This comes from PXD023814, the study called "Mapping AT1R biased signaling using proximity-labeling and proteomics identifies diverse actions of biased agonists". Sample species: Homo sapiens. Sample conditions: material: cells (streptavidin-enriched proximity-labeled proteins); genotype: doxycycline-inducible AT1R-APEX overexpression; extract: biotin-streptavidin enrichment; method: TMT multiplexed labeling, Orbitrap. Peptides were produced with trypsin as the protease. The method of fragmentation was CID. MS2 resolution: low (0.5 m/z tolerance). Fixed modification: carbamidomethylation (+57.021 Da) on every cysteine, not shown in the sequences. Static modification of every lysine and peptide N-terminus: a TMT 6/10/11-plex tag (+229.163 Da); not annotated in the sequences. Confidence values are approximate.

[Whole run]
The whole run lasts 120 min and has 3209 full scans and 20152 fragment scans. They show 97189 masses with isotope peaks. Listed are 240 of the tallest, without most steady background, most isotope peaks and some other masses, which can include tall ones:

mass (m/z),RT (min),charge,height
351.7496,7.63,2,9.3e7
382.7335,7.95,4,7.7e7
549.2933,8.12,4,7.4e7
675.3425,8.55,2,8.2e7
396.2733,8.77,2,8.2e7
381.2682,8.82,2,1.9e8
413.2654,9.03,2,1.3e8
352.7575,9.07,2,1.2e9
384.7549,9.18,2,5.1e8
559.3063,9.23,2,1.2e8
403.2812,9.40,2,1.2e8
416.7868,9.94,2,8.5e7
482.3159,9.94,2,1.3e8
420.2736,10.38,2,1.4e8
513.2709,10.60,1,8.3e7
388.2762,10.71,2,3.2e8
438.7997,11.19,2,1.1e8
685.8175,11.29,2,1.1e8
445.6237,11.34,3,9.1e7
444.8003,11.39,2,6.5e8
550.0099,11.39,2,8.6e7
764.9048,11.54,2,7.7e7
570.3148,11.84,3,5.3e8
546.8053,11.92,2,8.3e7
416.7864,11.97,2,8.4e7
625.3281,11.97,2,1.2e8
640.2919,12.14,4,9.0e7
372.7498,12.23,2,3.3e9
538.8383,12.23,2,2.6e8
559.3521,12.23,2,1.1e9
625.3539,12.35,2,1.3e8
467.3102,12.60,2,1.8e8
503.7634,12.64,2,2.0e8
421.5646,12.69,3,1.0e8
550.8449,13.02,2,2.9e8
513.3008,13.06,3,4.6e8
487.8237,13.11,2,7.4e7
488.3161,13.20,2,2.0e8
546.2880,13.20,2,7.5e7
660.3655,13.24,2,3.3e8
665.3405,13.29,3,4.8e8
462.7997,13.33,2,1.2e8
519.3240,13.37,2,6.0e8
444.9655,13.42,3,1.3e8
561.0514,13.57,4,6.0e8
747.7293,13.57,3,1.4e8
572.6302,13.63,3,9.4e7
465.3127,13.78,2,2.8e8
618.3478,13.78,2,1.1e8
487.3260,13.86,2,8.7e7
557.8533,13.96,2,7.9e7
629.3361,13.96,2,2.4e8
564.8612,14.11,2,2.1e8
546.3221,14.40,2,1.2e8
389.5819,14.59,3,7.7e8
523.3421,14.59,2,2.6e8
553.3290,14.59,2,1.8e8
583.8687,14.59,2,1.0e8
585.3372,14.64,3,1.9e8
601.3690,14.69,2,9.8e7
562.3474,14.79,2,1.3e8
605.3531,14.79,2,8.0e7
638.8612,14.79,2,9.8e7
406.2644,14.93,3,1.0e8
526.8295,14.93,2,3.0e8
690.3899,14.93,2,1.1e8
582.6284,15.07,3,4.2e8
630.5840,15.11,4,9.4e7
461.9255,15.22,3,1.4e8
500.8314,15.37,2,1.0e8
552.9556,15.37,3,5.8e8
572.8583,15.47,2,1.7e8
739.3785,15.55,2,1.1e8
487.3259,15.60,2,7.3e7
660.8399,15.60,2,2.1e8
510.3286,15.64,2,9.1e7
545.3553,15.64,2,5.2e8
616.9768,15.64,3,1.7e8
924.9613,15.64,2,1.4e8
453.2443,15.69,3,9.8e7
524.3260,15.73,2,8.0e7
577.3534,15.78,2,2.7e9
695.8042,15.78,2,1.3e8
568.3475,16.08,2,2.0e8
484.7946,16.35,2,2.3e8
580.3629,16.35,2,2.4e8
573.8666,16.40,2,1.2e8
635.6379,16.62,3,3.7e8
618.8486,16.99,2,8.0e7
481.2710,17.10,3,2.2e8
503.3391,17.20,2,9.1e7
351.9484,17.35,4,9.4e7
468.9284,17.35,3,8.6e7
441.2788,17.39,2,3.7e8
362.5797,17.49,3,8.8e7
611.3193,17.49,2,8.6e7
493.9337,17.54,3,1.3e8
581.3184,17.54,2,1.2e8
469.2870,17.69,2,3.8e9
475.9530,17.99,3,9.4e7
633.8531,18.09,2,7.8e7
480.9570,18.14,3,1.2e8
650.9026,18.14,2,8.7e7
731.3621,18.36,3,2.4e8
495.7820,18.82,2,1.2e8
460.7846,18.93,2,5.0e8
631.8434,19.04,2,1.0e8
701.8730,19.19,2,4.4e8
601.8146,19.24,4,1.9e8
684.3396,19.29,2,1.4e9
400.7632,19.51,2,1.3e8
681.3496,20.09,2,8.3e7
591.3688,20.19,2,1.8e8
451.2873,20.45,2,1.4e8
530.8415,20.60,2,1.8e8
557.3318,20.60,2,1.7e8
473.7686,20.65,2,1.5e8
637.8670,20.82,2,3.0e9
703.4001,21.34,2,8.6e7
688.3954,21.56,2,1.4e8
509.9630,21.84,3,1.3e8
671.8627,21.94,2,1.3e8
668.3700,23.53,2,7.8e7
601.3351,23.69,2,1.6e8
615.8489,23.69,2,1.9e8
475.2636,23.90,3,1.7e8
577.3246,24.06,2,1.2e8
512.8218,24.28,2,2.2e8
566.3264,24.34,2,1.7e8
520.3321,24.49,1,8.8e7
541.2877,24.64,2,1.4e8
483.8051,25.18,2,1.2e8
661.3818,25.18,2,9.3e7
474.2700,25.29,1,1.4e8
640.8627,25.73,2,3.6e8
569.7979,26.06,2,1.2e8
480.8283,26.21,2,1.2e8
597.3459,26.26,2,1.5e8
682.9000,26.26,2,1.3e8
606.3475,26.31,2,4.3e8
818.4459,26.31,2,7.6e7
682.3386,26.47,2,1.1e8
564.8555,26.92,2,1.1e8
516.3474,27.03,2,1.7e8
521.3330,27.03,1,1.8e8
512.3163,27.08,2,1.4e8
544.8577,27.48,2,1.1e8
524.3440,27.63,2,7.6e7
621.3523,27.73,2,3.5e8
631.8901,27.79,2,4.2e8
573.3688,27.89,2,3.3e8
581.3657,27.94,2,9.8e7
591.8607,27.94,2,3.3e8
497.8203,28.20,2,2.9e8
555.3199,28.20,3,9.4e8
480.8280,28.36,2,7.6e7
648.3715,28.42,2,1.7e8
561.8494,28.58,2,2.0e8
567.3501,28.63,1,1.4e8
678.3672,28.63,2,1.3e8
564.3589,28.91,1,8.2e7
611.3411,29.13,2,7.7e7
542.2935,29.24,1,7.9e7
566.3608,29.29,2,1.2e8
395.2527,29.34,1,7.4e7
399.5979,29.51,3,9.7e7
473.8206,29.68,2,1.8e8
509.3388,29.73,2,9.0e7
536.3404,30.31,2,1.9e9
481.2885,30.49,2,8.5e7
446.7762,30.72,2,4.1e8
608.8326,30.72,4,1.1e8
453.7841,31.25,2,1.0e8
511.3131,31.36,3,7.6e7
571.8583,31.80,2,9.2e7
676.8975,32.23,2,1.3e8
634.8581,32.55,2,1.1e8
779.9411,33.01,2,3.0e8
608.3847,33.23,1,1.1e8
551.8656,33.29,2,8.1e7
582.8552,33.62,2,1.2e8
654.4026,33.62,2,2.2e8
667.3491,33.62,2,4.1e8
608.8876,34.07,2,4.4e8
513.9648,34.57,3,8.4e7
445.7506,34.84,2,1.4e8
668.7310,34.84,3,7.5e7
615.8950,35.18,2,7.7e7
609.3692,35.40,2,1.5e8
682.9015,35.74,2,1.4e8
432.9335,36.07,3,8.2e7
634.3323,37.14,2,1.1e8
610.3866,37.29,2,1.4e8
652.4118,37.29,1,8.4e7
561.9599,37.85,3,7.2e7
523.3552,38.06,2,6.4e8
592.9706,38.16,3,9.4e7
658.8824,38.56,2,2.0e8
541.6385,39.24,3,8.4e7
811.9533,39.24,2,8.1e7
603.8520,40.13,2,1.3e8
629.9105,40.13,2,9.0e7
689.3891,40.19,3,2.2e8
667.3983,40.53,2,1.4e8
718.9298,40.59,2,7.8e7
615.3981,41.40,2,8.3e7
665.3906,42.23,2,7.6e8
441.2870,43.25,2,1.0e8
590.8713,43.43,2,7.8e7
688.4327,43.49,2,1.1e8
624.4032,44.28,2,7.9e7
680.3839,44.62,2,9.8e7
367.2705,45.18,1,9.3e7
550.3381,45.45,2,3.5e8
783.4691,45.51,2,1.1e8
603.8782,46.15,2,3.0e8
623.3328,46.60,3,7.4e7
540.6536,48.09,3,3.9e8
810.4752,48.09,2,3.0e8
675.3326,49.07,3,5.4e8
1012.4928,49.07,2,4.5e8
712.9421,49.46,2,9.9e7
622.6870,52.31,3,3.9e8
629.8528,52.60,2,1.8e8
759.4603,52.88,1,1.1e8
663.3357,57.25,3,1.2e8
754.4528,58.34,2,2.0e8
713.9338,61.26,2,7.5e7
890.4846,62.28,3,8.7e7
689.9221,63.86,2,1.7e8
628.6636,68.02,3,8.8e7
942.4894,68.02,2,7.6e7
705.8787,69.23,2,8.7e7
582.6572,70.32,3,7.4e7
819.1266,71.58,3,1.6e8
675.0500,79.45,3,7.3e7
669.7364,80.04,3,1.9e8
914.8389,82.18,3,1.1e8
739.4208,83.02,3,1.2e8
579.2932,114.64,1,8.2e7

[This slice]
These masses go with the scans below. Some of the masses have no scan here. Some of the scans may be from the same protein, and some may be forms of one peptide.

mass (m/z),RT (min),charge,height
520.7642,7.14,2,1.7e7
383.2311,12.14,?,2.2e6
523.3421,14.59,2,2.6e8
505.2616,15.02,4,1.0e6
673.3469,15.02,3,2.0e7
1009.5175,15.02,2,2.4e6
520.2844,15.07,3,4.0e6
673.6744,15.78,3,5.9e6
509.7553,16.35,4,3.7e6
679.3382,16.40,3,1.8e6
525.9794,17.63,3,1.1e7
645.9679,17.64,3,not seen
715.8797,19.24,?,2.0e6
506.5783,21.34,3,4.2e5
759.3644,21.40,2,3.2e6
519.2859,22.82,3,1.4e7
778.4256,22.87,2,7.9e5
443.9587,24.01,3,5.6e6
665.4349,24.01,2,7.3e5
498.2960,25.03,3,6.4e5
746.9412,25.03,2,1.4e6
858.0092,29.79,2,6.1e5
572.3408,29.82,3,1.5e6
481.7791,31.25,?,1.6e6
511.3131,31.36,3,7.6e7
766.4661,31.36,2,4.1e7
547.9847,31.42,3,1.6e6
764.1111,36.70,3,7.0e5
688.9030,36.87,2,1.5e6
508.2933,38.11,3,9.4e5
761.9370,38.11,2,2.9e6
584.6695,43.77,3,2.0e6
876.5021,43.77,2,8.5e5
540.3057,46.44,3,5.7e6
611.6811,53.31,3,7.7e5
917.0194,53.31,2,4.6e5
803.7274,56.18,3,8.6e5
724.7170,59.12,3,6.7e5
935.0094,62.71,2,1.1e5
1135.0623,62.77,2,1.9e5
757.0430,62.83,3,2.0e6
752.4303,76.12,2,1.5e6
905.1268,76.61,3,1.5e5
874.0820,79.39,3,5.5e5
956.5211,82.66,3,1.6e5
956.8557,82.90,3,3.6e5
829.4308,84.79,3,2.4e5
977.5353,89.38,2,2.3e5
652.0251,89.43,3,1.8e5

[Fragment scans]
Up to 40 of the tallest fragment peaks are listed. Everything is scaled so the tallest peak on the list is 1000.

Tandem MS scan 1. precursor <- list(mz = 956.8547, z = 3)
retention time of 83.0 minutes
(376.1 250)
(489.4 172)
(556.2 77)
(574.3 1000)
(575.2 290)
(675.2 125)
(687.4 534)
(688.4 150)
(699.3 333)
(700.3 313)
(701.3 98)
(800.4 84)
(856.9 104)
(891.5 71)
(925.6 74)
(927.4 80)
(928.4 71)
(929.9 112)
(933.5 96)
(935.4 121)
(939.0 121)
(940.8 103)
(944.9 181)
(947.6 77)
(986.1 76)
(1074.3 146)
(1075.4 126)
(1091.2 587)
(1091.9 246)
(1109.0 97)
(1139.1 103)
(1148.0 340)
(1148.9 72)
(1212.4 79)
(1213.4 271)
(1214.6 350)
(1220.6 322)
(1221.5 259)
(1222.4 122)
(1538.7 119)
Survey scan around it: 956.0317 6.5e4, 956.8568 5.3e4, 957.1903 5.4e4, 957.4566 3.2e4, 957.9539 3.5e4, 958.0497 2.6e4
Fragment annotation: {"y1": 376.1, "y3-H2O": 556.2, "y3": 574.3, "y3 isotope": 575.2, "y4": 687.4, "y4 isotope": 688.4, "y5": 800.4, "b15++": 927.4, "y15++": 944.9, "b18++": 1091.2, "y19++": 1139.1, "b19++": 1148.0, "b9": 1220.6, "b9 isotope": 1221.5}
Peptide call: FTIADSDQLPGYSVETNILPTK with an M+1 precursor
Probability: 90%
Close rivals: none found

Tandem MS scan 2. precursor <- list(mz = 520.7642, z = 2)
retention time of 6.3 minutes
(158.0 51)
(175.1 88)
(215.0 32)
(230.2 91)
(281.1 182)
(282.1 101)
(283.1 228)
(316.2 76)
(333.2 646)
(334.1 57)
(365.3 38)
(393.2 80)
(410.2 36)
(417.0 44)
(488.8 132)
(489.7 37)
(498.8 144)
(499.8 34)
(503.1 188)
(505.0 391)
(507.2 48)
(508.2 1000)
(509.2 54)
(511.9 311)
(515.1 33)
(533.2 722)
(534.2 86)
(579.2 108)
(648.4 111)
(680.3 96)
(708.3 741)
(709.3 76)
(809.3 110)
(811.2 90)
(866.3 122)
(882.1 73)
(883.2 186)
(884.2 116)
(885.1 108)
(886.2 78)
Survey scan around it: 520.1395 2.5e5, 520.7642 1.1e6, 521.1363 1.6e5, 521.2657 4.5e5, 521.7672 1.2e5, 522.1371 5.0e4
Fragment annotation: {"y1-NH3": 158.0, "y1": 175.1, "y2-NH3": 215.0, "y3": 333.2, "a1": 365.3, "b1": 393.2, "b2": 508.2, "b2 isotope": 509.2, "prec-H2O++": 511.9, "y5-H2O": 515.1, "y5": 533.2, "y5 isotope": 534.2, "b3": 579.2, "y6": 648.4, "a4": 680.3, "b4": 708.3, "b4 isotope": 709.3, "b5": 809.3, "b6": 866.3}
Peptide call: YDAETGR
Probability: 99%
Close rivals: none found

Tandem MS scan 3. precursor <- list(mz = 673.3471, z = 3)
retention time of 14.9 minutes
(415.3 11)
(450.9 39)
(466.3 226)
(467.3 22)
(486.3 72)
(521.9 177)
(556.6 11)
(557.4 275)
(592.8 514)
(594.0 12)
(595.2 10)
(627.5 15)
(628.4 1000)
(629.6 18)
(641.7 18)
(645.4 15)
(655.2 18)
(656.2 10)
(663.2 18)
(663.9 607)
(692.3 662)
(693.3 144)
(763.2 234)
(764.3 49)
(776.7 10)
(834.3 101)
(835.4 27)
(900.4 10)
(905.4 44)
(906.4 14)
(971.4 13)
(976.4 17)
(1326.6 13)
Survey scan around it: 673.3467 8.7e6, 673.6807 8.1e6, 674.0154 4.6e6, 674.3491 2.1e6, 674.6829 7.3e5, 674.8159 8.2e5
Fragment annotation: {"b8++": 450.9, "y4": 466.3, "y4 isotope": 467.3, "b9++": 486.3, "b10++": 521.9, "b11++": 557.4, "b12++": 592.8, "b13++": 628.4, "b14++": 663.9, "y6": 692.3, "y6 isotope": 693.3, "y7": 763.2, "y7 isotope": 764.3, "y8": 834.3, "y8 isotope": 835.4, "b8": 900.4, "y9": 905.4, "y9 isotope": 906.4, "y10": 976.4, "b14": 1326.6}
Peptide call: GDNQAGGAAAAAAAPEPPPR
Probability: 90%
Close rivals: none found

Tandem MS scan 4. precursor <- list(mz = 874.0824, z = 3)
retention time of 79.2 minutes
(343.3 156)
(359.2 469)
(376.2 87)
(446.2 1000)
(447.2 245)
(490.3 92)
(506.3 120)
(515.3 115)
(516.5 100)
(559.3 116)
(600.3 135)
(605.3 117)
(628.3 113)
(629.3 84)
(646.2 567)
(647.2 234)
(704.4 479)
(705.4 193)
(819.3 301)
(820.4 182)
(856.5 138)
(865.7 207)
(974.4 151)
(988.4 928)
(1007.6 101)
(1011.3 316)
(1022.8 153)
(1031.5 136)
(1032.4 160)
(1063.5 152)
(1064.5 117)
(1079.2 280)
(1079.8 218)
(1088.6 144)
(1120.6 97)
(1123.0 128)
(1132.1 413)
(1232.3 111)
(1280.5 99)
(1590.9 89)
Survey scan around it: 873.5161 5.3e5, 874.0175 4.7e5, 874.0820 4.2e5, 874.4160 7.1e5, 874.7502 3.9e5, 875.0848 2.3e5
Fragment annotation: {"b1": 343.3, "y3": 359.2, "y4": 446.2, "y4 isotope": 447.2, "b2": 506.3, "y5": 559.3, "b3": 605.3, "y6-H2O": 628.3, "y6": 646.2, "y6 isotope": 647.2, "b4": 704.4, "b4 isotope": 705.4, "b5": 819.3, "b5 isotope": 820.4, "y8-H2O": 856.5, "b14++": 988.4, "b15++": 1031.5, "b7": 1063.5, "b7 isotope": 1064.5, "b16-H2O++": 1079.2}
Peptide call: IYVVDPFSECCM[Oxidation]DISLSPSR
Probability: 99%
Close rivals: none found

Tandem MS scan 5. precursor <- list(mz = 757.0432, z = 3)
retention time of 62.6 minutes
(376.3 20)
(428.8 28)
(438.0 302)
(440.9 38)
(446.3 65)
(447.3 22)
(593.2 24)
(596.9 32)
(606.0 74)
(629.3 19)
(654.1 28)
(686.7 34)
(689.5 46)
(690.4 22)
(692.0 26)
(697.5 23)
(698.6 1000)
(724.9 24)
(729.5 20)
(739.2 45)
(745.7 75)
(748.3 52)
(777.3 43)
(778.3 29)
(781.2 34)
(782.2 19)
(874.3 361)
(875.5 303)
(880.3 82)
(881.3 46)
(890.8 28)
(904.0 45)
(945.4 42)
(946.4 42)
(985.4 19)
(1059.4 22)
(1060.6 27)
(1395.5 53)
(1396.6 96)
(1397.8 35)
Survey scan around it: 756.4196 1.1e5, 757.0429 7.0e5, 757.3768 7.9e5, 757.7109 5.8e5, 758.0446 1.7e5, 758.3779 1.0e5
Fragment annotation: {"y8++": 438.0, "y4": 446.3, "y4 isotope": 447.3, "y5": 593.2, "b11++": 698.6, "y7": 777.3, "b5": 781.2, "b5 isotope": 782.2, "y8": 874.3, "b6": 880.3, "b6 isotope": 881.3, "y9": 945.4, "y10": 1059.4, "b11": 1395.5}
Peptide call: SMFDAVDQSNAPPSFGTLR
Probability: 90%
Close rivals: none found

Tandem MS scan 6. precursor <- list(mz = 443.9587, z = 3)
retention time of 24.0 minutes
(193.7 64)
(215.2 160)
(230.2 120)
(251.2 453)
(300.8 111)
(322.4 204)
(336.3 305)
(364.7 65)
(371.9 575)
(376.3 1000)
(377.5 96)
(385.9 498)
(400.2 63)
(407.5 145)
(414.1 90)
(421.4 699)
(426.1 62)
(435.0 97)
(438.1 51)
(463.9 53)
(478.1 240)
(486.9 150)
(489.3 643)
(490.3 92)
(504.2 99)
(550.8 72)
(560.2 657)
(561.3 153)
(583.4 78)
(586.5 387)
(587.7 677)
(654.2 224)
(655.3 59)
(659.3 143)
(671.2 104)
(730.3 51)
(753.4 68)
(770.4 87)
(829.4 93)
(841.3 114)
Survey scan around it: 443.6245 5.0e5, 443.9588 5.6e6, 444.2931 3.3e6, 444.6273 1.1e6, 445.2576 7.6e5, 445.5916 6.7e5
Fragment annotation: {"b1++": 193.7, "b2++": 251.2, "b3++": 300.8, "b4++": 336.3, "y1": 376.3, "y1 isotope": 377.5, "b5++": 385.9, "b6++": 421.4, "prec-H2O+++": 438.1, "y7-H2O++": 463.9, "b7++": 478.1, "y2": 489.3, "y2 isotope": 490.3, "y3": 560.2, "y3 isotope": 561.3, "b3-NH3": 583.4, "b4-NH3": 654.2, "b4-NH3 isotope": 655.3, "y4": 659.3, "b4": 671.2, "y5": 730.3, "b5-NH3": 753.4, "b5": 770.4, "y6": 829.4, "b6": 841.3}
Peptide call: RDVAVAIK
Probability: 99%
Close rivals: none found

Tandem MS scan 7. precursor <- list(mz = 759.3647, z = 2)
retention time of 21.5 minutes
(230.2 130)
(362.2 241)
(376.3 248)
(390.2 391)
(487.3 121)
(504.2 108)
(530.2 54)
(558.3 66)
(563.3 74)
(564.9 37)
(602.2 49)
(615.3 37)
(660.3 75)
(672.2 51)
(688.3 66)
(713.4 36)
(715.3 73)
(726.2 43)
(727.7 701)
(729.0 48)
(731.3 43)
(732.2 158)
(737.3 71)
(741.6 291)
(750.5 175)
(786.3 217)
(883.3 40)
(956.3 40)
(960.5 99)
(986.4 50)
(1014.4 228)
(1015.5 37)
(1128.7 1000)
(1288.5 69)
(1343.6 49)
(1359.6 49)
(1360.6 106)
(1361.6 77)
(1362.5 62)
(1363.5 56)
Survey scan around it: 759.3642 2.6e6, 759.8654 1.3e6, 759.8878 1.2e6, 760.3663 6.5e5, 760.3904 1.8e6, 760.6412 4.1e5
Fragment annotation: {"a1": 362.2, "b1": 390.2, "b2": 487.3, "y4": 504.2, "a3": 530.2, "b3": 558.3, "y11++": 564.9, "b4": 615.3, "b5": 672.2, "y6-NH3": 715.3, "y6": 732.2, "prec-H2O++": 750.5, "b6": 786.3, "b7": 883.3, "y9": 960.5, "a8": 986.4, "b8": 1014.4, "b8 isotope": 1015.5, "y11": 1128.7, "b11": 1343.6}
Peptide call: CPAGGNPMPTMR
Probability: 99%
Close rivals: none found

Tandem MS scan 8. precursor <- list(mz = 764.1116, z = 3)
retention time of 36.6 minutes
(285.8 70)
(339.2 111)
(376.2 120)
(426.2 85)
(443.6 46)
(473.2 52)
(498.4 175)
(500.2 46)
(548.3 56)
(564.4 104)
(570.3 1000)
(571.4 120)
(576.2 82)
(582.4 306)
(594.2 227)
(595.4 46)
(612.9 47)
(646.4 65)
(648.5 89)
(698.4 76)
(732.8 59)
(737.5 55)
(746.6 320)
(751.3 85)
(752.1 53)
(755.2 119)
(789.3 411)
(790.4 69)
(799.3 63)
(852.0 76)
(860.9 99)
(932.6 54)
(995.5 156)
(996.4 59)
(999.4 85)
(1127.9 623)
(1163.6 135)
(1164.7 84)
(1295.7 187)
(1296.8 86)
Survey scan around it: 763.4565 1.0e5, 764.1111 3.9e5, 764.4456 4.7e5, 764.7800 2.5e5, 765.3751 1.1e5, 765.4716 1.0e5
Fragment annotation: {"y3++": 285.8, "y1": 376.2, "b7++": 443.6, "y2": 473.2, "y7++": 498.4, "b8++": 500.2, "b9++": 564.4, "y3": 570.3, "y3 isotope": 571.4, "y9++": 582.4, "b10++": 612.9, "y10++": 646.4, "b11++": 648.5, "y4": 698.4, "b13-H2O++": 737.5, "b13++": 746.6, "y12++": 751.3, "b6": 789.3, "b6 isotope": 790.4, "y5": 799.3, "b15-H2O++": 852.0, "b15++": 860.9, "y7": 995.5, "y7 isotope": 996.4, "b8": 999.4, "y9": 1163.6, "y9 isotope": 1164.7, "b11": 1295.7, "b11 isotope": 1296.8}
Peptide call: TATGTQPLQPAPVTQPPK
Probability: 99%
Close rivals: none found

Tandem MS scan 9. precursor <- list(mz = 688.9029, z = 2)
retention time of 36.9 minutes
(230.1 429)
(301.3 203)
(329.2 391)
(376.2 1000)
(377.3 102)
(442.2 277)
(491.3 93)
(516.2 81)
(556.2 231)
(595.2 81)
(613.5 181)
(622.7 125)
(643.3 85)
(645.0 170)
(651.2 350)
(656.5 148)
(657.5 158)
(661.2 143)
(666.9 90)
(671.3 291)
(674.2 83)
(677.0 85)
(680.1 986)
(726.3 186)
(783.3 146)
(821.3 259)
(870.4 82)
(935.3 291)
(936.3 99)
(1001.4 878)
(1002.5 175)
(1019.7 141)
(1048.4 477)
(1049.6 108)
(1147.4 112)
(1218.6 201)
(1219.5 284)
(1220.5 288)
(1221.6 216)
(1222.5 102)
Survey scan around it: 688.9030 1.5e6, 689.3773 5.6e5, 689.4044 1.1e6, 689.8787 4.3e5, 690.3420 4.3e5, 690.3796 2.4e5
Fragment annotation: {"b1": 329.2, "y1": 376.2, "y1 isotope": 377.3, "b2": 442.2, "y2": 491.3, "b3": 556.2, "b4-H2O": 595.2, "y3": 651.2, "prec-H2O++": 680.1, "b5": 726.3, "y5": 821.3, "y6": 935.3, "y6 isotope": 936.3, "b7": 1001.4, "b7 isotope": 1002.5, "y7": 1048.4, "y7 isotope": 1049.6}
Peptide call: VLNGICDK
Probability: 99%
Close rivals: none found

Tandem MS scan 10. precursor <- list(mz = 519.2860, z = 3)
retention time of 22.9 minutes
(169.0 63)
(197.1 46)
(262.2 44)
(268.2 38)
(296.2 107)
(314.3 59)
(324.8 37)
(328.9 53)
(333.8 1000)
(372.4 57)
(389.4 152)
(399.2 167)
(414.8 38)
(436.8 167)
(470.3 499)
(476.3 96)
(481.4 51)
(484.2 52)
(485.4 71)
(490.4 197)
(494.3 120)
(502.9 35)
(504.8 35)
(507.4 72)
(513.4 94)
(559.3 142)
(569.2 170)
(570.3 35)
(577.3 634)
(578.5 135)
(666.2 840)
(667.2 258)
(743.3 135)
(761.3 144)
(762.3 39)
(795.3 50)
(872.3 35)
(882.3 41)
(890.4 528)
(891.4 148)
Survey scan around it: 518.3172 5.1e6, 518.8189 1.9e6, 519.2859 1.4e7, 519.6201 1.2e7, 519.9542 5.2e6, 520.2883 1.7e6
Fragment annotation: {"y2": 262.2, "y6-H2O++": 324.8, "y6++": 333.8, "y7-H2O++": 389.4, "y3": 399.2, "b6-H2O++": 436.8, "y4": 470.3, "b2": 476.3, "b7-H2O++": 485.4, "y9++": 490.4, "b7++": 494.3, "prec-H2O+++": 513.4, "b3-H2O": 559.3, "y5": 569.2, "b3": 577.3, "y6": 666.2, "y6 isotope": 667.2, "b5-H2O": 743.3, "b5": 761.3, "b5 isotope": 762.3, "y7": 795.3, "y8": 882.3, "b6": 890.4, "b6 isotope": 891.4}
Peptide call: FVTPSEPVAHSR
Probability: 99%
Close rivals: none found

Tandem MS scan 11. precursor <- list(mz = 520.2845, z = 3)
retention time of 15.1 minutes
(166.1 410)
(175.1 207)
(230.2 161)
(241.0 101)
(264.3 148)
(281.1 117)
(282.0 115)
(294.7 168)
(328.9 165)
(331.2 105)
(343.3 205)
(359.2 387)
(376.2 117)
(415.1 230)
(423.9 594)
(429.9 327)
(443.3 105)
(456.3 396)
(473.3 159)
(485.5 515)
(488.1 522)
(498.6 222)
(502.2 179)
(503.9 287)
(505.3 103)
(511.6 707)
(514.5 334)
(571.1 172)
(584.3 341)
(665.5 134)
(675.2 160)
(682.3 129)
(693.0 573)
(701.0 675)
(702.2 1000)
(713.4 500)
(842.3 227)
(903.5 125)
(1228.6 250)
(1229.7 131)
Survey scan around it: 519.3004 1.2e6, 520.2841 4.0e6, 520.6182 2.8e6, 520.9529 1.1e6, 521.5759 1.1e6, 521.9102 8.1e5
Fragment annotation: {"y2++": 166.1, "y1": 175.1, "y4++": 294.7, "y2": 331.2, "b1": 343.3, "y5++": 359.2, "y6++": 423.9, "y3-NH3": 443.3, "b2": 456.3, "y7++": 488.1, "prec-H2O+++": 514.5, "b3": 584.3, "b9++": 693.0, "b4": 713.4, "b5": 842.3, "b8": 1228.6, "b8 isotope": 1229.7}
Peptide call: LLQEEEQERR
Probability: 99%
Close rivals: none found

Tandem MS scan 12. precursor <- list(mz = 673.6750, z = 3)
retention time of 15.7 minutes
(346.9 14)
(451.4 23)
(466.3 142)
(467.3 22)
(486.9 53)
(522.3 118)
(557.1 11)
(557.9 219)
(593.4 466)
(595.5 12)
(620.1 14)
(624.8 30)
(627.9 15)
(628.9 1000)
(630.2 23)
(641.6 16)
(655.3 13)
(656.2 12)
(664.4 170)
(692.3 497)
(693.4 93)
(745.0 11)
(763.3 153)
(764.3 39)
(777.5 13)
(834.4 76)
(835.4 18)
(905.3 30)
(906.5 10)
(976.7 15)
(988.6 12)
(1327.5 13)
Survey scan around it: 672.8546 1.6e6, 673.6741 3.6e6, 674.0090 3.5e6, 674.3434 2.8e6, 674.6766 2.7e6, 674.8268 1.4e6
Relative to scan 3, the neutral mass is about 0.98 Da heavier. Shared peaks include that scan's b10++, b14++, y4, y6, y7, y8 and y9.
Fragment annotation: {"b8++": 451.4, "y4": 466.3, "y4 isotope": 467.3, "b9++": 486.9, "b10++": 522.3, "b11++": 557.9, "b12++": 593.4, "b13++": 628.9, "b14++": 664.4, "y6": 692.3, "y6 isotope": 693.4, "y7": 763.3, "y7 isotope": 764.3, "y8": 834.4, "y8 isotope": 835.4, "y9": 905.3, "y9 isotope": 906.5, "b14": 1327.5}
Peptide call: GDN[Deamidated]QAGGAAAAAAAPEPPPR
Probability: 60%
Close rivals: GDNQ[Deamidated]AGGAAAAAAAPEPPPR (20%)

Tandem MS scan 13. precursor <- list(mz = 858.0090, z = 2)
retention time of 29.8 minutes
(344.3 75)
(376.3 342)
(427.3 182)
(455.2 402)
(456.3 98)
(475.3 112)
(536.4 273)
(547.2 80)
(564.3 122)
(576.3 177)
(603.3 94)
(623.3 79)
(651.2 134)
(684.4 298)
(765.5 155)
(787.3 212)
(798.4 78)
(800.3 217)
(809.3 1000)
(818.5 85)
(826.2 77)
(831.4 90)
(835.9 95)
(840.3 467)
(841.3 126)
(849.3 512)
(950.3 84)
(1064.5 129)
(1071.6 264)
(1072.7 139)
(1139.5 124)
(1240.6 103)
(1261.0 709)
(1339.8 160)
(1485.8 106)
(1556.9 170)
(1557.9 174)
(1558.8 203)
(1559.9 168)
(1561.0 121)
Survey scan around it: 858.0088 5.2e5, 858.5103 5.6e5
Fragment annotation: {"y1": 376.3, "a2": 427.3, "b2": 455.2, "b2 isotope": 456.3, "y2": 475.3, "y3": 576.3, "a4": 623.3, "b4": 651.2, "b5": 765.5, "y6-H2O": 831.4, "y7": 950.3, "y8": 1064.5, "b9": 1139.5, "b10": 1240.6, "y10": 1261.0, "b11": 1339.8}
Peptide call: PQPVNTSSVTVK
Probability: 99%
Close rivals: none found

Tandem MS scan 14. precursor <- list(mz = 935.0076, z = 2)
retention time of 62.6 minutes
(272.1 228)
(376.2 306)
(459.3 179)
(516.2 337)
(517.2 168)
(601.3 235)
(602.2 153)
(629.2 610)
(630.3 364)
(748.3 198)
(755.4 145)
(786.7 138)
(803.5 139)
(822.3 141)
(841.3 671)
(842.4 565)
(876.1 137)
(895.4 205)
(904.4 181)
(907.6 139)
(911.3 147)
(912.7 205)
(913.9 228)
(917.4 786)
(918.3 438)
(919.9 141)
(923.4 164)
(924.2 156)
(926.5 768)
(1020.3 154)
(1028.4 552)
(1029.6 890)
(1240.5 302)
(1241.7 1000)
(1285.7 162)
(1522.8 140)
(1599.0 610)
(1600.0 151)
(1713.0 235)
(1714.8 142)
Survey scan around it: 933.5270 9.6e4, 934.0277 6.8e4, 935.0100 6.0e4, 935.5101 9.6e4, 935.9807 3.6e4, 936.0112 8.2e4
Fragment annotation: {"y2": 272.1, "b2": 459.3, "b3": 516.2, "a4": 601.3, "b4": 629.2, "y7": 755.4, "b6": 841.3, "b7-NH3": 911.3, "y8-H2O": 923.4, "y9": 1028.4, "y11": 1240.5}
Peptide call: TQGLPDSWGIIAEPR
Probability: 70%
Close rivals: none found

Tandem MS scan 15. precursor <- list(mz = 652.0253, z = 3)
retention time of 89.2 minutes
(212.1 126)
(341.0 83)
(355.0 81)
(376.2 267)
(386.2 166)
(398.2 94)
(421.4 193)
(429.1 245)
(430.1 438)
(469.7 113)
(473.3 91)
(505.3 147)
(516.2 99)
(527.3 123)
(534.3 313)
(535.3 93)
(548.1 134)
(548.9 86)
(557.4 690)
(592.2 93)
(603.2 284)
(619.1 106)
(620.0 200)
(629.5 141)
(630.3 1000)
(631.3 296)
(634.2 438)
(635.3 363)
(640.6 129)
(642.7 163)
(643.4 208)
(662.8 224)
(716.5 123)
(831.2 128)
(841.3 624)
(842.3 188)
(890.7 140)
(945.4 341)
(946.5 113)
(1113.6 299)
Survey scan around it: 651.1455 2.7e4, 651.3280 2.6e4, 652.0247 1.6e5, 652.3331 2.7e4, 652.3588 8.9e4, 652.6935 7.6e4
Fragment annotation: {"b2": 386.2, "y8++": 473.3, "b8++": 505.3, "y4": 516.2, "y10++": 557.4, "y5": 603.2, "b10++": 620.0, "b4": 630.3, "b4 isotope": 631.3, "y12++": 662.8, "y7": 831.2, "b6": 841.3, "b6 isotope": 842.3, "b15++": 890.7, "y8": 945.4, "y8 isotope": 946.5, "y10": 1113.6}
Peptide call: GVPFPNPANDLSDLLR
Probability: 99%
Close rivals: none found

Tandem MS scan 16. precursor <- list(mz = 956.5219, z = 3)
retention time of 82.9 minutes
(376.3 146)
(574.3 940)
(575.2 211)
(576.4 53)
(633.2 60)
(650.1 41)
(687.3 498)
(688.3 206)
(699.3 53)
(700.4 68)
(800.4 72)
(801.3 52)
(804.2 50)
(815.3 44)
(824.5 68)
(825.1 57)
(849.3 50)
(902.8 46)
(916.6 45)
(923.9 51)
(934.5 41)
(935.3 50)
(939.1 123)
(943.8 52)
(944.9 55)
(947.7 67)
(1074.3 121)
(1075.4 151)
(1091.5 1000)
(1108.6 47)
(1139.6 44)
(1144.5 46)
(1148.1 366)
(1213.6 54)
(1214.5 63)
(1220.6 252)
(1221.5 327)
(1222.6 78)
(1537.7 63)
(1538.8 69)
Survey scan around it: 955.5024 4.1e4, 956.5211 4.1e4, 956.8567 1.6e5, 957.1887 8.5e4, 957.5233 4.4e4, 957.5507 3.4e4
Fragment annotation: {"y1": 376.3, "y3": 574.3, "y3 isotope": 575.2, "y4": 687.3, "y4 isotope": 688.3, "y5": 800.4, "y13++": 824.5, "y15++": 944.9, "b18++": 1091.5, "y8": 1144.5, "b19++": 1148.1, "b9": 1220.6, "b12": 1537.7, "b12 isotope": 1538.8}
Peptide call: FTIADSDQLPGYSVETNILPTK
Probability: 90%
Close rivals: none found

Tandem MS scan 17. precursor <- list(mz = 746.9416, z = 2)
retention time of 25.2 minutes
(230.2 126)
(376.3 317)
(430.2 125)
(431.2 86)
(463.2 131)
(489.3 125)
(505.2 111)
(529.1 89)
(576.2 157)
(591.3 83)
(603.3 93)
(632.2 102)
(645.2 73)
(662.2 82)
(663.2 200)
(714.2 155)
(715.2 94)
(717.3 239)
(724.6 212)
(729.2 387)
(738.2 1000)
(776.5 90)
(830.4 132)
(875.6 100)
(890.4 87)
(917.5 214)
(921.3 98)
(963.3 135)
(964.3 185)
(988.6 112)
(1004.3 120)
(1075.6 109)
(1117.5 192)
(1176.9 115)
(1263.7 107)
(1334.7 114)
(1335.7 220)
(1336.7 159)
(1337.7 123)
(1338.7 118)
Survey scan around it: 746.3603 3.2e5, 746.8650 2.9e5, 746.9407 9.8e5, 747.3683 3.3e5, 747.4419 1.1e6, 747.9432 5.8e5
Fragment annotation: {"y1": 376.3, "y2": 489.3, "b3": 505.2, "b4": 576.2, "y3": 603.3, "b5-H2O": 645.2, "b5": 663.2, "y4": 717.3, "prec-H2O++": 738.2, "b6": 776.5, "y5": 830.4, "b7": 890.4, "y6": 917.5, "y7": 988.6, "b8": 1004.3, "y8": 1075.6, "b9": 1117.5}
Peptide call: STSASINNLK
Probability: 99%
Close rivals: none found

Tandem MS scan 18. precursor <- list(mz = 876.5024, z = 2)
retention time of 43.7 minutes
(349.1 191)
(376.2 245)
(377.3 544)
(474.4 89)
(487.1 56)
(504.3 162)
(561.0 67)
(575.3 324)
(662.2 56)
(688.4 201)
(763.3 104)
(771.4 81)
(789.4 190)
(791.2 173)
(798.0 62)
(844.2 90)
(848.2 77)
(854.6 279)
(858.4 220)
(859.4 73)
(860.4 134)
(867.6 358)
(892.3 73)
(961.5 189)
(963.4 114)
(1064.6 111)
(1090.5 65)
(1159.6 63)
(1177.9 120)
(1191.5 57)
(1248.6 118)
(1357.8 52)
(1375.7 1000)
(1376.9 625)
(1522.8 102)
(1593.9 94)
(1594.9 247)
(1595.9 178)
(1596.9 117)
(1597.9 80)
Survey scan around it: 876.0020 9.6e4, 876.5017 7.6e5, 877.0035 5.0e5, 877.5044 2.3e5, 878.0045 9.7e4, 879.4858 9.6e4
Fragment annotation: {"a1": 349.1, "y1": 376.2, "b1": 377.3, "b2": 474.4, "y2-NH3": 487.1, "y2": 504.3, "y3": 575.3, "b4": 662.2, "y4": 688.4, "a5": 763.3, "y5-H2O": 771.4, "y5": 789.4, "b5": 791.2, "y6": 860.4, "prec-H2O++": 867.6, "b6": 892.3, "y7": 961.5, "b7": 963.4, "b8": 1064.6, "y8": 1090.5, "b9-H2O": 1159.6, "y9": 1191.5, "b10": 1248.6, "y11-H2O": 1357.8, "y11": 1375.7, "y11 isotope": 1376.9}
Peptide call: FPSTETATLAQK
Probability: 99%
Close rivals: none found

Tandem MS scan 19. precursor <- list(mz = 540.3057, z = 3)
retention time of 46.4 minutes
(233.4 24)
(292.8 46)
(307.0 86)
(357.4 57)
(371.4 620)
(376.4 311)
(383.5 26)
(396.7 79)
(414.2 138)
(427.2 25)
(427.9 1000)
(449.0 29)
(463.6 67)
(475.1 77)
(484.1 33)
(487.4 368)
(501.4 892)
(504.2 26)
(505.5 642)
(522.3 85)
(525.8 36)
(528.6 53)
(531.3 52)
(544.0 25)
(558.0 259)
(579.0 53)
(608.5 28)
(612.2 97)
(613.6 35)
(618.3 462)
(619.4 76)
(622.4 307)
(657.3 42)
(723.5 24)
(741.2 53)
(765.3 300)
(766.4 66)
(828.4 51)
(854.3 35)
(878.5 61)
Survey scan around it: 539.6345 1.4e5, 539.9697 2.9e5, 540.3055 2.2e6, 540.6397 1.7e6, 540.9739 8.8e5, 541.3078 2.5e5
Fragment annotation: {"b3++": 307.0, "b4++": 371.4, "y1": 376.4, "b5++": 427.9, "b2": 475.1, "b6++": 501.4, "y6++": 504.2, "y2": 505.5, "b7++": 558.0, "b3": 612.2, "y3": 618.3, "y3 isotope": 619.4, "b8++": 622.4, "b4": 741.2, "y4": 765.3, "y4 isotope": 766.4, "b5": 854.3, "y5": 878.5}
Peptide call: NMHELFLEK
Probability: 99%
Close rivals: none found

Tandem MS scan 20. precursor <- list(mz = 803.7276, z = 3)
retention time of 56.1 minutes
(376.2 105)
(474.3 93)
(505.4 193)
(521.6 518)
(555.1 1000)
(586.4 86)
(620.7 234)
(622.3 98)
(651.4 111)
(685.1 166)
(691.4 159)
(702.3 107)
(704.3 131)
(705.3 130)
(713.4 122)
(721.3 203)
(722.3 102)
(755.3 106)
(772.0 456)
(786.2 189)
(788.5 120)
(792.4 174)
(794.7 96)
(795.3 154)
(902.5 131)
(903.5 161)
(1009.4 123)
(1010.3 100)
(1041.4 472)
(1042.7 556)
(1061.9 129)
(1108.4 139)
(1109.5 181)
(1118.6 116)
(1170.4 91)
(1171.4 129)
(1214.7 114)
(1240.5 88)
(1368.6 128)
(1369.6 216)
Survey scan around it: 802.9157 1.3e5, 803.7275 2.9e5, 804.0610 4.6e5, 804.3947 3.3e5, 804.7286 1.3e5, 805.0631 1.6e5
Fragment annotation: {"y3": 474.3, "y8++": 521.6, "b8++": 620.7, "b3": 622.3, "y10++": 651.4, "y5": 702.3, "b4-NH3": 704.3, "b4": 721.3, "b4 isotope": 722.3, "b13-H2O++": 902.5, "b6": 1009.4, "b6 isotope": 1010.3, "y8": 1041.4, "b15++": 1061.9, "b7": 1108.4, "y9": 1170.4, "b9": 1368.6}
Peptide call: TYQVCQVMEPNQNNWLR
Probability: 99%
Close rivals: none found

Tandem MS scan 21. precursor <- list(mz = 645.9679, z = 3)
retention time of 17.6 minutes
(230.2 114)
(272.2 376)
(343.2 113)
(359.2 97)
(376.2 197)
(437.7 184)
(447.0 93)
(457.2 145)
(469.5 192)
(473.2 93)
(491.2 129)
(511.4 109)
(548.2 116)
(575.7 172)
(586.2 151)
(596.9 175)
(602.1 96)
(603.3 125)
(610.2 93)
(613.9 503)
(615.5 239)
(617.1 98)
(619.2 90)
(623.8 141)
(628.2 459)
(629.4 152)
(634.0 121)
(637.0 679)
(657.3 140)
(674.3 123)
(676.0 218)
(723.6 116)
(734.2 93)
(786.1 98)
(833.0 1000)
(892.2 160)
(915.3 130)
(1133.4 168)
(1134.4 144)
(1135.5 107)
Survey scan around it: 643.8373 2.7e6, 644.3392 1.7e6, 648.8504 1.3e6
Fragment annotation: {"y2": 272.2, "y3": 343.2, "y4": 457.2, "b8++": 511.4, "b3": 548.2, "b9++": 575.7, "y5": 586.2, "y11++": 602.1, "y6": 657.3, "b11++": 676.0, "b5": 734.2, "y7": 786.1, "b14++": 833.0, "b7": 892.2, "y8": 915.3}
Peptide call: GTCVSSAEEEAENAPR
Probability: 99%
Close rivals: none found

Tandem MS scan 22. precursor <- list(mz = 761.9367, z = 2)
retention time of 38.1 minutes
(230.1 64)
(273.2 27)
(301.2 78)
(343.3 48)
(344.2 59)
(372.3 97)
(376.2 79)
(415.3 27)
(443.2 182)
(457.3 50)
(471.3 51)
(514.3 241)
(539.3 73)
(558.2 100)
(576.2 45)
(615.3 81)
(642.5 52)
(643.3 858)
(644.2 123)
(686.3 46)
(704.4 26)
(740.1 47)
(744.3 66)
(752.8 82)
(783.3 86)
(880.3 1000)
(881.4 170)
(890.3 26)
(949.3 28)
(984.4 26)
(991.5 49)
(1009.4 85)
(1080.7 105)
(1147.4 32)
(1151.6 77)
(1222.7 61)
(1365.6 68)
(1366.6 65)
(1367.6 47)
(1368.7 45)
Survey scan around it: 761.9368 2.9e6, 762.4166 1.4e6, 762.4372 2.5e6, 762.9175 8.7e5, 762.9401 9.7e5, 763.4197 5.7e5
Fragment annotation: {"a1": 273.2, "b1": 301.2, "a2": 344.2, "b2": 372.3, "y1": 376.2, "a3": 415.3, "b3": 443.2, "b4": 514.3, "y2": 539.3, "y8++": 576.2, "a5": 615.3, "b5": 643.3, "b5 isotope": 644.2, "y3": 686.3, "prec-H2O++": 752.8, "y4": 783.3, "y5": 880.3, "y5 isotope": 881.4, "b8": 984.4, "y6-H2O": 991.5, "y6": 1009.4, "y7": 1080.7, "b9": 1147.4, "y8": 1151.6, "y9": 1222.7}
Peptide call: AAAAEPPFYK
Probability: 99%
Close rivals: none found

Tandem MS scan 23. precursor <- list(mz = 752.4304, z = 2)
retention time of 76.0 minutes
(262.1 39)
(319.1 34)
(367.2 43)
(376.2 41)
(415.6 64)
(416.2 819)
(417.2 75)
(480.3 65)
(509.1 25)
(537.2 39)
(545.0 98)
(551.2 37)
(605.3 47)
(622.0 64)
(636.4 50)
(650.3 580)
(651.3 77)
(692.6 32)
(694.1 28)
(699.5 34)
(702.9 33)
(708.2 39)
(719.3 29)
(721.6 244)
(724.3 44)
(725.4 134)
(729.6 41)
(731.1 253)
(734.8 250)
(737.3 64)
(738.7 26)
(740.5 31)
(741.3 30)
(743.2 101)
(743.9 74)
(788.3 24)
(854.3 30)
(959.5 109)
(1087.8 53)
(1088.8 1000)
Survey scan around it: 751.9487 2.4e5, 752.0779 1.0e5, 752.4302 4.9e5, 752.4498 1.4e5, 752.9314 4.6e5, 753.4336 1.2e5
Fragment annotation: {"y2": 262.1, "y3": 319.1, "b1": 367.2, "y4": 416.2, "y4 isotope": 417.2, "b2": 480.3, "b3": 537.2, "y5 or b8++": 545.0, "b4": 650.3, "b4 isotope": 651.3, "a5": 721.6, "y7-H2O": 737.3, "prec-H2O++": 743.2, "y8": 854.3, "b7": 959.5, "b8": 1088.8}
Peptide call: HLGLVPLEPGGW
Probability: 99%
Close rivals: none found

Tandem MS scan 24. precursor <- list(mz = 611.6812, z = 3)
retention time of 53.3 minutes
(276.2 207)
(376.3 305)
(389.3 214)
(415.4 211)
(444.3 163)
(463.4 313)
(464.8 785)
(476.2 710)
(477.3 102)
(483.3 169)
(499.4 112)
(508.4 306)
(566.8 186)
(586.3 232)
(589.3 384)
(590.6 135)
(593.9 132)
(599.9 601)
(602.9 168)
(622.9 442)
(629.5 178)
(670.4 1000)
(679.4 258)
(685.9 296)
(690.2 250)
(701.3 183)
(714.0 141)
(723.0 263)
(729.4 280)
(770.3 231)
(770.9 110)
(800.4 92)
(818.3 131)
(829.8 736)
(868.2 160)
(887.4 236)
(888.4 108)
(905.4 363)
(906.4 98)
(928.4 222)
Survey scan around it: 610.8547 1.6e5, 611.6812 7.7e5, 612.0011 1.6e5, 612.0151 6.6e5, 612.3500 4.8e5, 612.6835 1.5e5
Fragment annotation: {"y2": 276.2, "y3": 389.3, "b7++": 464.8, "y4": 476.2, "y4 isotope": 477.3, "b8-H2O++": 499.4, "b8++": 508.4, "y10++": 566.8, "b4": 586.3, "y5": 589.3, "b10++": 622.9, "b11-H2O++": 670.4, "b11++": 679.4, "y6": 690.2, "b5": 701.3, "b12-H2O++": 714.0, "b12++": 723.0, "y7": 818.3, "b14++": 829.8, "y8": 905.4, "y8 isotope": 906.4, "b7": 928.4}
Peptide call: VSAVDQVSQTISLTR
Probability: 99%
Close rivals: none found

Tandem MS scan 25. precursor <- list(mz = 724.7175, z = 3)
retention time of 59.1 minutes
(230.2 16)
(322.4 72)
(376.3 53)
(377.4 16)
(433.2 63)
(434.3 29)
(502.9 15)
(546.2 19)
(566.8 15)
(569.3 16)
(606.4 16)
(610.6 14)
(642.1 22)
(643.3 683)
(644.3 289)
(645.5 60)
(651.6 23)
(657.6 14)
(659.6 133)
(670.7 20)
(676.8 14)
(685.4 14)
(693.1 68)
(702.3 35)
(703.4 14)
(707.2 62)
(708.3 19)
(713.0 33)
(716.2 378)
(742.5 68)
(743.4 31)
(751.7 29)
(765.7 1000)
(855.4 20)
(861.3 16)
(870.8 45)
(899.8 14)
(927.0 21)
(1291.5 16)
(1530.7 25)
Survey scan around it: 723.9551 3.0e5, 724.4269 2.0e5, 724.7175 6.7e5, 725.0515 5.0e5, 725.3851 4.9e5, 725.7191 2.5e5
Fragment annotation: {"y4++": 322.4, "y1": 376.3, "y1 isotope": 377.4, "y2": 433.2, "y4": 643.3, "y4 isotope": 644.3, "b9++": 659.6, "b10++": 716.2, "y5": 742.5, "y5 isotope": 743.4, "b11++": 765.7, "b13++": 870.8}
Peptide call: MHCSAEGEWLVPIGK
Probability: 90%
Close rivals: none found

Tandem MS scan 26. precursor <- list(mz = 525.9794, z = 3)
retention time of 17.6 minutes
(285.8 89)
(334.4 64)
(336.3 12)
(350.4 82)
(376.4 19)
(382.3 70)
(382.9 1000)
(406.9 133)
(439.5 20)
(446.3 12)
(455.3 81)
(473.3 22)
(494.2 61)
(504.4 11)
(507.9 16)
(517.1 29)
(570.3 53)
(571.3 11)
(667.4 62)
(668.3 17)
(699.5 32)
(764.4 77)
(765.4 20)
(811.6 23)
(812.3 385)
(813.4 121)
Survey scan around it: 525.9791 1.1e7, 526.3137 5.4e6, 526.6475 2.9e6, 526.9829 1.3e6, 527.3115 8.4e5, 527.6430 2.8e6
Fragment annotation: {"y3++": 285.8, "y4++": 334.4, "b5++": 350.4, "y5++": 382.9, "b6++": 406.9, "y6++": 439.5, "b7++ or y2-H2O": 455.3, "y2": 473.3, "y3": 570.3, "y3 isotope": 571.3, "y4": 667.4, "y4 isotope": 668.3, "b5": 699.5, "y5": 764.4, "y5 isotope": 765.4, "b6": 812.3, "b6 isotope": 813.4}
Peptide call: GTSSHLPPPPK
Probability: 99%
Close rivals: none found

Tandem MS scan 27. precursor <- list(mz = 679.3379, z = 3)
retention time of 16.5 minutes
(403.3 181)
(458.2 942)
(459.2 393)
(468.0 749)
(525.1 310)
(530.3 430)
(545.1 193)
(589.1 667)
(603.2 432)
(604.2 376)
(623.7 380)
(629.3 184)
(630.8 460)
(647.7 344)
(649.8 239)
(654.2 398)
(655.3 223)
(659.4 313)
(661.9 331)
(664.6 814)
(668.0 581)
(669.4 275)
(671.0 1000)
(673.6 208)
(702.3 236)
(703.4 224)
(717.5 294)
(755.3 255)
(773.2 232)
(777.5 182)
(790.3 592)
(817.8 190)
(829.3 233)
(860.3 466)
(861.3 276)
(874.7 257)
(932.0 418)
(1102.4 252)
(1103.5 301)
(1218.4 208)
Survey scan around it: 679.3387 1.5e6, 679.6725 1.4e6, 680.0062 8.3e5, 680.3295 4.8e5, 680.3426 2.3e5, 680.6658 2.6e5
Fragment annotation: {"y3": 403.3, "b2": 458.2, "b2 isotope": 459.2, "b6++": 468.0, "b3": 545.1, "b8++": 589.1, "y5": 603.2, "b10++": 668.0, "prec-H2O+++": 673.6, "y6": 702.3, "b11++": 717.5, "y7-H2O": 755.3, "y7": 773.2, "y14++": 790.3, "b13++": 817.8, "y8": 860.3, "y8 isotope": 861.3, "y10": 1102.4}
Peptide call: IDSHHDNQSAVAELDR
Probability: 99%
Close rivals: none found

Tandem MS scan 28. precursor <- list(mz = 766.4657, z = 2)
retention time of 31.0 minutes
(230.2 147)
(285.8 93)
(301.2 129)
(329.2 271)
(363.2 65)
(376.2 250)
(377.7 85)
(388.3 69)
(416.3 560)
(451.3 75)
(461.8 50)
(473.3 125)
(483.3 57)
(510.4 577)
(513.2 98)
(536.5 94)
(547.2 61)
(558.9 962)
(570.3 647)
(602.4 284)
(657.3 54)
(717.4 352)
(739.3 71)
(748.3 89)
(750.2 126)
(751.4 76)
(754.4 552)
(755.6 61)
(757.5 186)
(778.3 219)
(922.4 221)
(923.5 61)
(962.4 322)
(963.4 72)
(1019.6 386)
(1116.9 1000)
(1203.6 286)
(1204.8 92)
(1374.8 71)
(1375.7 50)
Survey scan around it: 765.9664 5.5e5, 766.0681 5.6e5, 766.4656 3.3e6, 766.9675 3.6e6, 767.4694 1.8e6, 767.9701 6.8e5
Fragment annotation: {"a1": 301.2, "b1": 329.2, "y1": 376.2, "y5++": 377.7, "a2": 388.3, "b2": 416.3, "y7++": 461.8, "y2": 473.3, "y8++": 510.4, "b3": 513.2, "y9++": 558.9, "y3": 570.3, "y10++": 602.4, "y4": 657.3, "y5": 754.4, "y5 isotope": 755.6, "prec-H2O++": 757.5, "b6": 778.3, "y7": 922.4, "y7 isotope": 923.5, "b8": 962.4, "b8 isotope": 963.4, "y8": 1019.6, "y9": 1116.9, "y10": 1203.6, "y10 isotope": 1204.8}
Peptide call: VSPPPAPSPPK
Probability: 99%
Close rivals: none found

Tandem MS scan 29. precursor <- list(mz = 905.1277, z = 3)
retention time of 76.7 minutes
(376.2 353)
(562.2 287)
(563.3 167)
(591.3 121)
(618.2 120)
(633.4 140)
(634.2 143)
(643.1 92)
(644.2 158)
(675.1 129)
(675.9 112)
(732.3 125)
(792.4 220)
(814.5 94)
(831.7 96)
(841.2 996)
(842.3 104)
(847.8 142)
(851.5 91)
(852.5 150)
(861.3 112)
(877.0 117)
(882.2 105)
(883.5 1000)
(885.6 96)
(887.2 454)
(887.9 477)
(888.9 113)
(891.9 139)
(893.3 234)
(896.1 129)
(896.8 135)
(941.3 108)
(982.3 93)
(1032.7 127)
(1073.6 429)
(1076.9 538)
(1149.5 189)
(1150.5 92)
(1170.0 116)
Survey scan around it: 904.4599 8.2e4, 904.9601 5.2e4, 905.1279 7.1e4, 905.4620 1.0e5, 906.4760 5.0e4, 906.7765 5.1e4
Fragment annotation: no ion series assigned
Peptide call: unassigned

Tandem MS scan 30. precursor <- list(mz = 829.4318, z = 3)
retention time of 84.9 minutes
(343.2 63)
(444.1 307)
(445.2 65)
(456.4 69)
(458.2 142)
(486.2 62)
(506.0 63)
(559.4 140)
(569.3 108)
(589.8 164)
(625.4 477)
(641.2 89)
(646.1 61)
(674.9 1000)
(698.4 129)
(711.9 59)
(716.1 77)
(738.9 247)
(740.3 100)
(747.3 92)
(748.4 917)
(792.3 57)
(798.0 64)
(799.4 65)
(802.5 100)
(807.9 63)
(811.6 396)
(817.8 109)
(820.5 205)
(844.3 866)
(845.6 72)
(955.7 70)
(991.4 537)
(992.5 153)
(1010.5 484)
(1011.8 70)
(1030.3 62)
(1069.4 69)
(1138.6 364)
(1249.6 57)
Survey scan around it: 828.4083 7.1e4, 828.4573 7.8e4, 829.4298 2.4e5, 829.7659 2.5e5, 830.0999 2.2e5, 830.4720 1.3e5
Fragment annotation: {"b1": 343.2, "y4": 444.1, "y4 isotope": 445.2, "b2": 458.2, "y5": 559.4, "b10++": 589.8, "b11++": 625.4, "b12++": 674.9, "y14++": 738.9, "y7": 747.3, "b13++": 748.4, "y8": 844.3, "y9": 991.4, "y9 isotope": 992.5, "b8": 1010.5, "y10": 1138.6, "b11": 1249.6}
Peptide call: LDPPTSGLPAAVFFPTSDPGDR
Probability: 99%
Close rivals: none found

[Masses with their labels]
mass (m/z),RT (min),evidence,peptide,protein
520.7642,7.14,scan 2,YDAETGR,IRS4
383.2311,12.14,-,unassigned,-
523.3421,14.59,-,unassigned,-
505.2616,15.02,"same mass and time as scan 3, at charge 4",GDNQAGGAAAAAAAPEPPPR,IRS4
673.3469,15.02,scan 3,GDNQAGGAAAAAAAPEPPPR,IRS4
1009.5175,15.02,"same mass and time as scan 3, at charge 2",GDNQAGGAAAAAAAPEPPPR,IRS4
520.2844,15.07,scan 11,LLQEEEQERR,IRS4
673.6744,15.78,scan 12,GDN[Deamidated]QAGGAAAAAAAPEPPPR (uncertain),"IRS4, if the peptide is right"
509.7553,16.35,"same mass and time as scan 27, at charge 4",IDSHHDNQSAVAELDR,TP53BP2
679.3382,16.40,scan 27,IDSHHDNQSAVAELDR,TP53BP2
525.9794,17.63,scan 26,GTSSHLPPPPK,PRRC2C
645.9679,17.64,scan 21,GTCVSSAEEEAENAPR,EPHA7
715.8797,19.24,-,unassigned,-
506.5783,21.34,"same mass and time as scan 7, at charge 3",CPAGGNPMPTMR,FGFR2
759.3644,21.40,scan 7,CPAGGNPMPTMR,FGFR2
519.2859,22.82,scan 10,FVTPSEPVAHSR,IRS4
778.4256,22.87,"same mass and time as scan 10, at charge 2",FVTPSEPVAHSR,IRS4
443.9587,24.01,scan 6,RDVAVAIK,EPHA7
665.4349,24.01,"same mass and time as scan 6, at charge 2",RDVAVAIK,EPHA7
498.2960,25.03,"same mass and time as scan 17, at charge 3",STSASINNLK,EPHA7
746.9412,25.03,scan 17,STSASINNLK,EPHA7
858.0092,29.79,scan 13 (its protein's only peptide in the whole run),PQPVNTSSVTVK,CKAP2 (rests on one peptide)
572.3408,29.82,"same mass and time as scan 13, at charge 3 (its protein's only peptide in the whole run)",PQPVNTSSVTVK,CKAP2 (rests on one peptide)
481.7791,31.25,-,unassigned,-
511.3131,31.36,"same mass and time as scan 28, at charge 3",VSPPPAPSPPK,IRS4
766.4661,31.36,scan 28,VSPPPAPSPPK,IRS4
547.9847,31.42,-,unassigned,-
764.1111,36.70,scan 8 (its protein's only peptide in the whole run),TATGTQPLQPAPVTQPPK,RABGAP1L (rests on one peptide)
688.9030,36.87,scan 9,VLNGICDK,CNK3/IPCEF1 (or a close relative)
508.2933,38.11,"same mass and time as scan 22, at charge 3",AAAAEPPFYK,IRS4
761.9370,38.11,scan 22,AAAAEPPFYK,IRS4
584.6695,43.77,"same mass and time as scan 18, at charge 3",FPSTETATLAQK,PRRC2C
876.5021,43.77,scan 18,FPSTETATLAQK,PRRC2C
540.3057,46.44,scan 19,NMHELFLEK,IRS4
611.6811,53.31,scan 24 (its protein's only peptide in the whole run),VSAVDQVSQTISLTR,EDC3 (rests on one peptide)
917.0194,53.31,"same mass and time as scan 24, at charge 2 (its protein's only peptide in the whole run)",VSAVDQVSQTISLTR,EDC3 (rests on one peptide)
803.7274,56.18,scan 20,TYQVCQVMEPNQNNWLR,EPHA7
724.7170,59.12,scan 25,MHCSAEGEWLVPIGK,EPHA7 (or a close relative)
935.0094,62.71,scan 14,TQGLPDSWGIIAEPR (uncertain),"IRS4, if the peptide is right"
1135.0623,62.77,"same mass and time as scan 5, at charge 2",SMFDAVDQSNAPPSFGTLR,TP53BP2
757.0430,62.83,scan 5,SMFDAVDQSNAPPSFGTLR,TP53BP2
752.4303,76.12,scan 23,HLGLVPLEPGGW,IRS4
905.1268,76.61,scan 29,unassigned,-
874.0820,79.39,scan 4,IYVVDPFSECCM[Oxidation]DISLSPSR,IRS4
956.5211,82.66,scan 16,FTIADSDQLPGYSVETNILPTK,CNK3/IPCEF1 (or a close relative)
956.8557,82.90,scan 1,FTIADSDQLPGYSVETNILPTK with an M+1 precursor,CNK3/IPCEF1 (or a close relative)
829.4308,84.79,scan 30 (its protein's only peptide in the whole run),LDPPTSGLPAAVFFPTSDPGDR,TTC28 (rests on one peptide)
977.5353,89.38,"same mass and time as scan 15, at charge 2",GVPFPNPANDLSDLLR,IRS4
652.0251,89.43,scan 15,GVPFPNPANDLSDLLR,IRS4

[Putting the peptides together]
- Scans 1, 9 and 16: 2 peptides of CNK3/IPCEF1 fusion protein (CNK3/IPCEF1, G9CGD6). These scans cover residues 186-193 and 397-418 of its 899 residues. Each could also come from a close relative.
- Scans 2, 3, 4, 10, 11, 15, 19, 22, 23 and 28: 10 peptides of Insulin receptor substrate 4 (IRS4, O14654). These scans cover residues 223-232, 319-327, 360-371, 399-410, 750-760, 965-980, 1038-1064, 1074-1083 and 1199-1218 of its 1257 residues. Scans 12 and 14 may belong here too.
- Scans 5 and 27: 2 peptides of Apoptosis-stimulating of p53 protein 2 (TP53BP2, Q13625). These scans cover residues 250-265 and 458-476 of its 1128 residues.
- Scans 6, 17, 20, 21 and 25: 5 peptides of Ephrin type-A receptor 7 (EPHA7, Q15375). These scans cover residues 70-86, 232-262, 497-506 and 658-665 of its 998 residues. 1 of the peptides could also come from a close relative.
- Scans 18 and 26: 2 peptides of Protein PRRC2C (PRRC2C, Q9Y520). These scans cover residues 401-411 and 1087-1098 of its 2896 residues.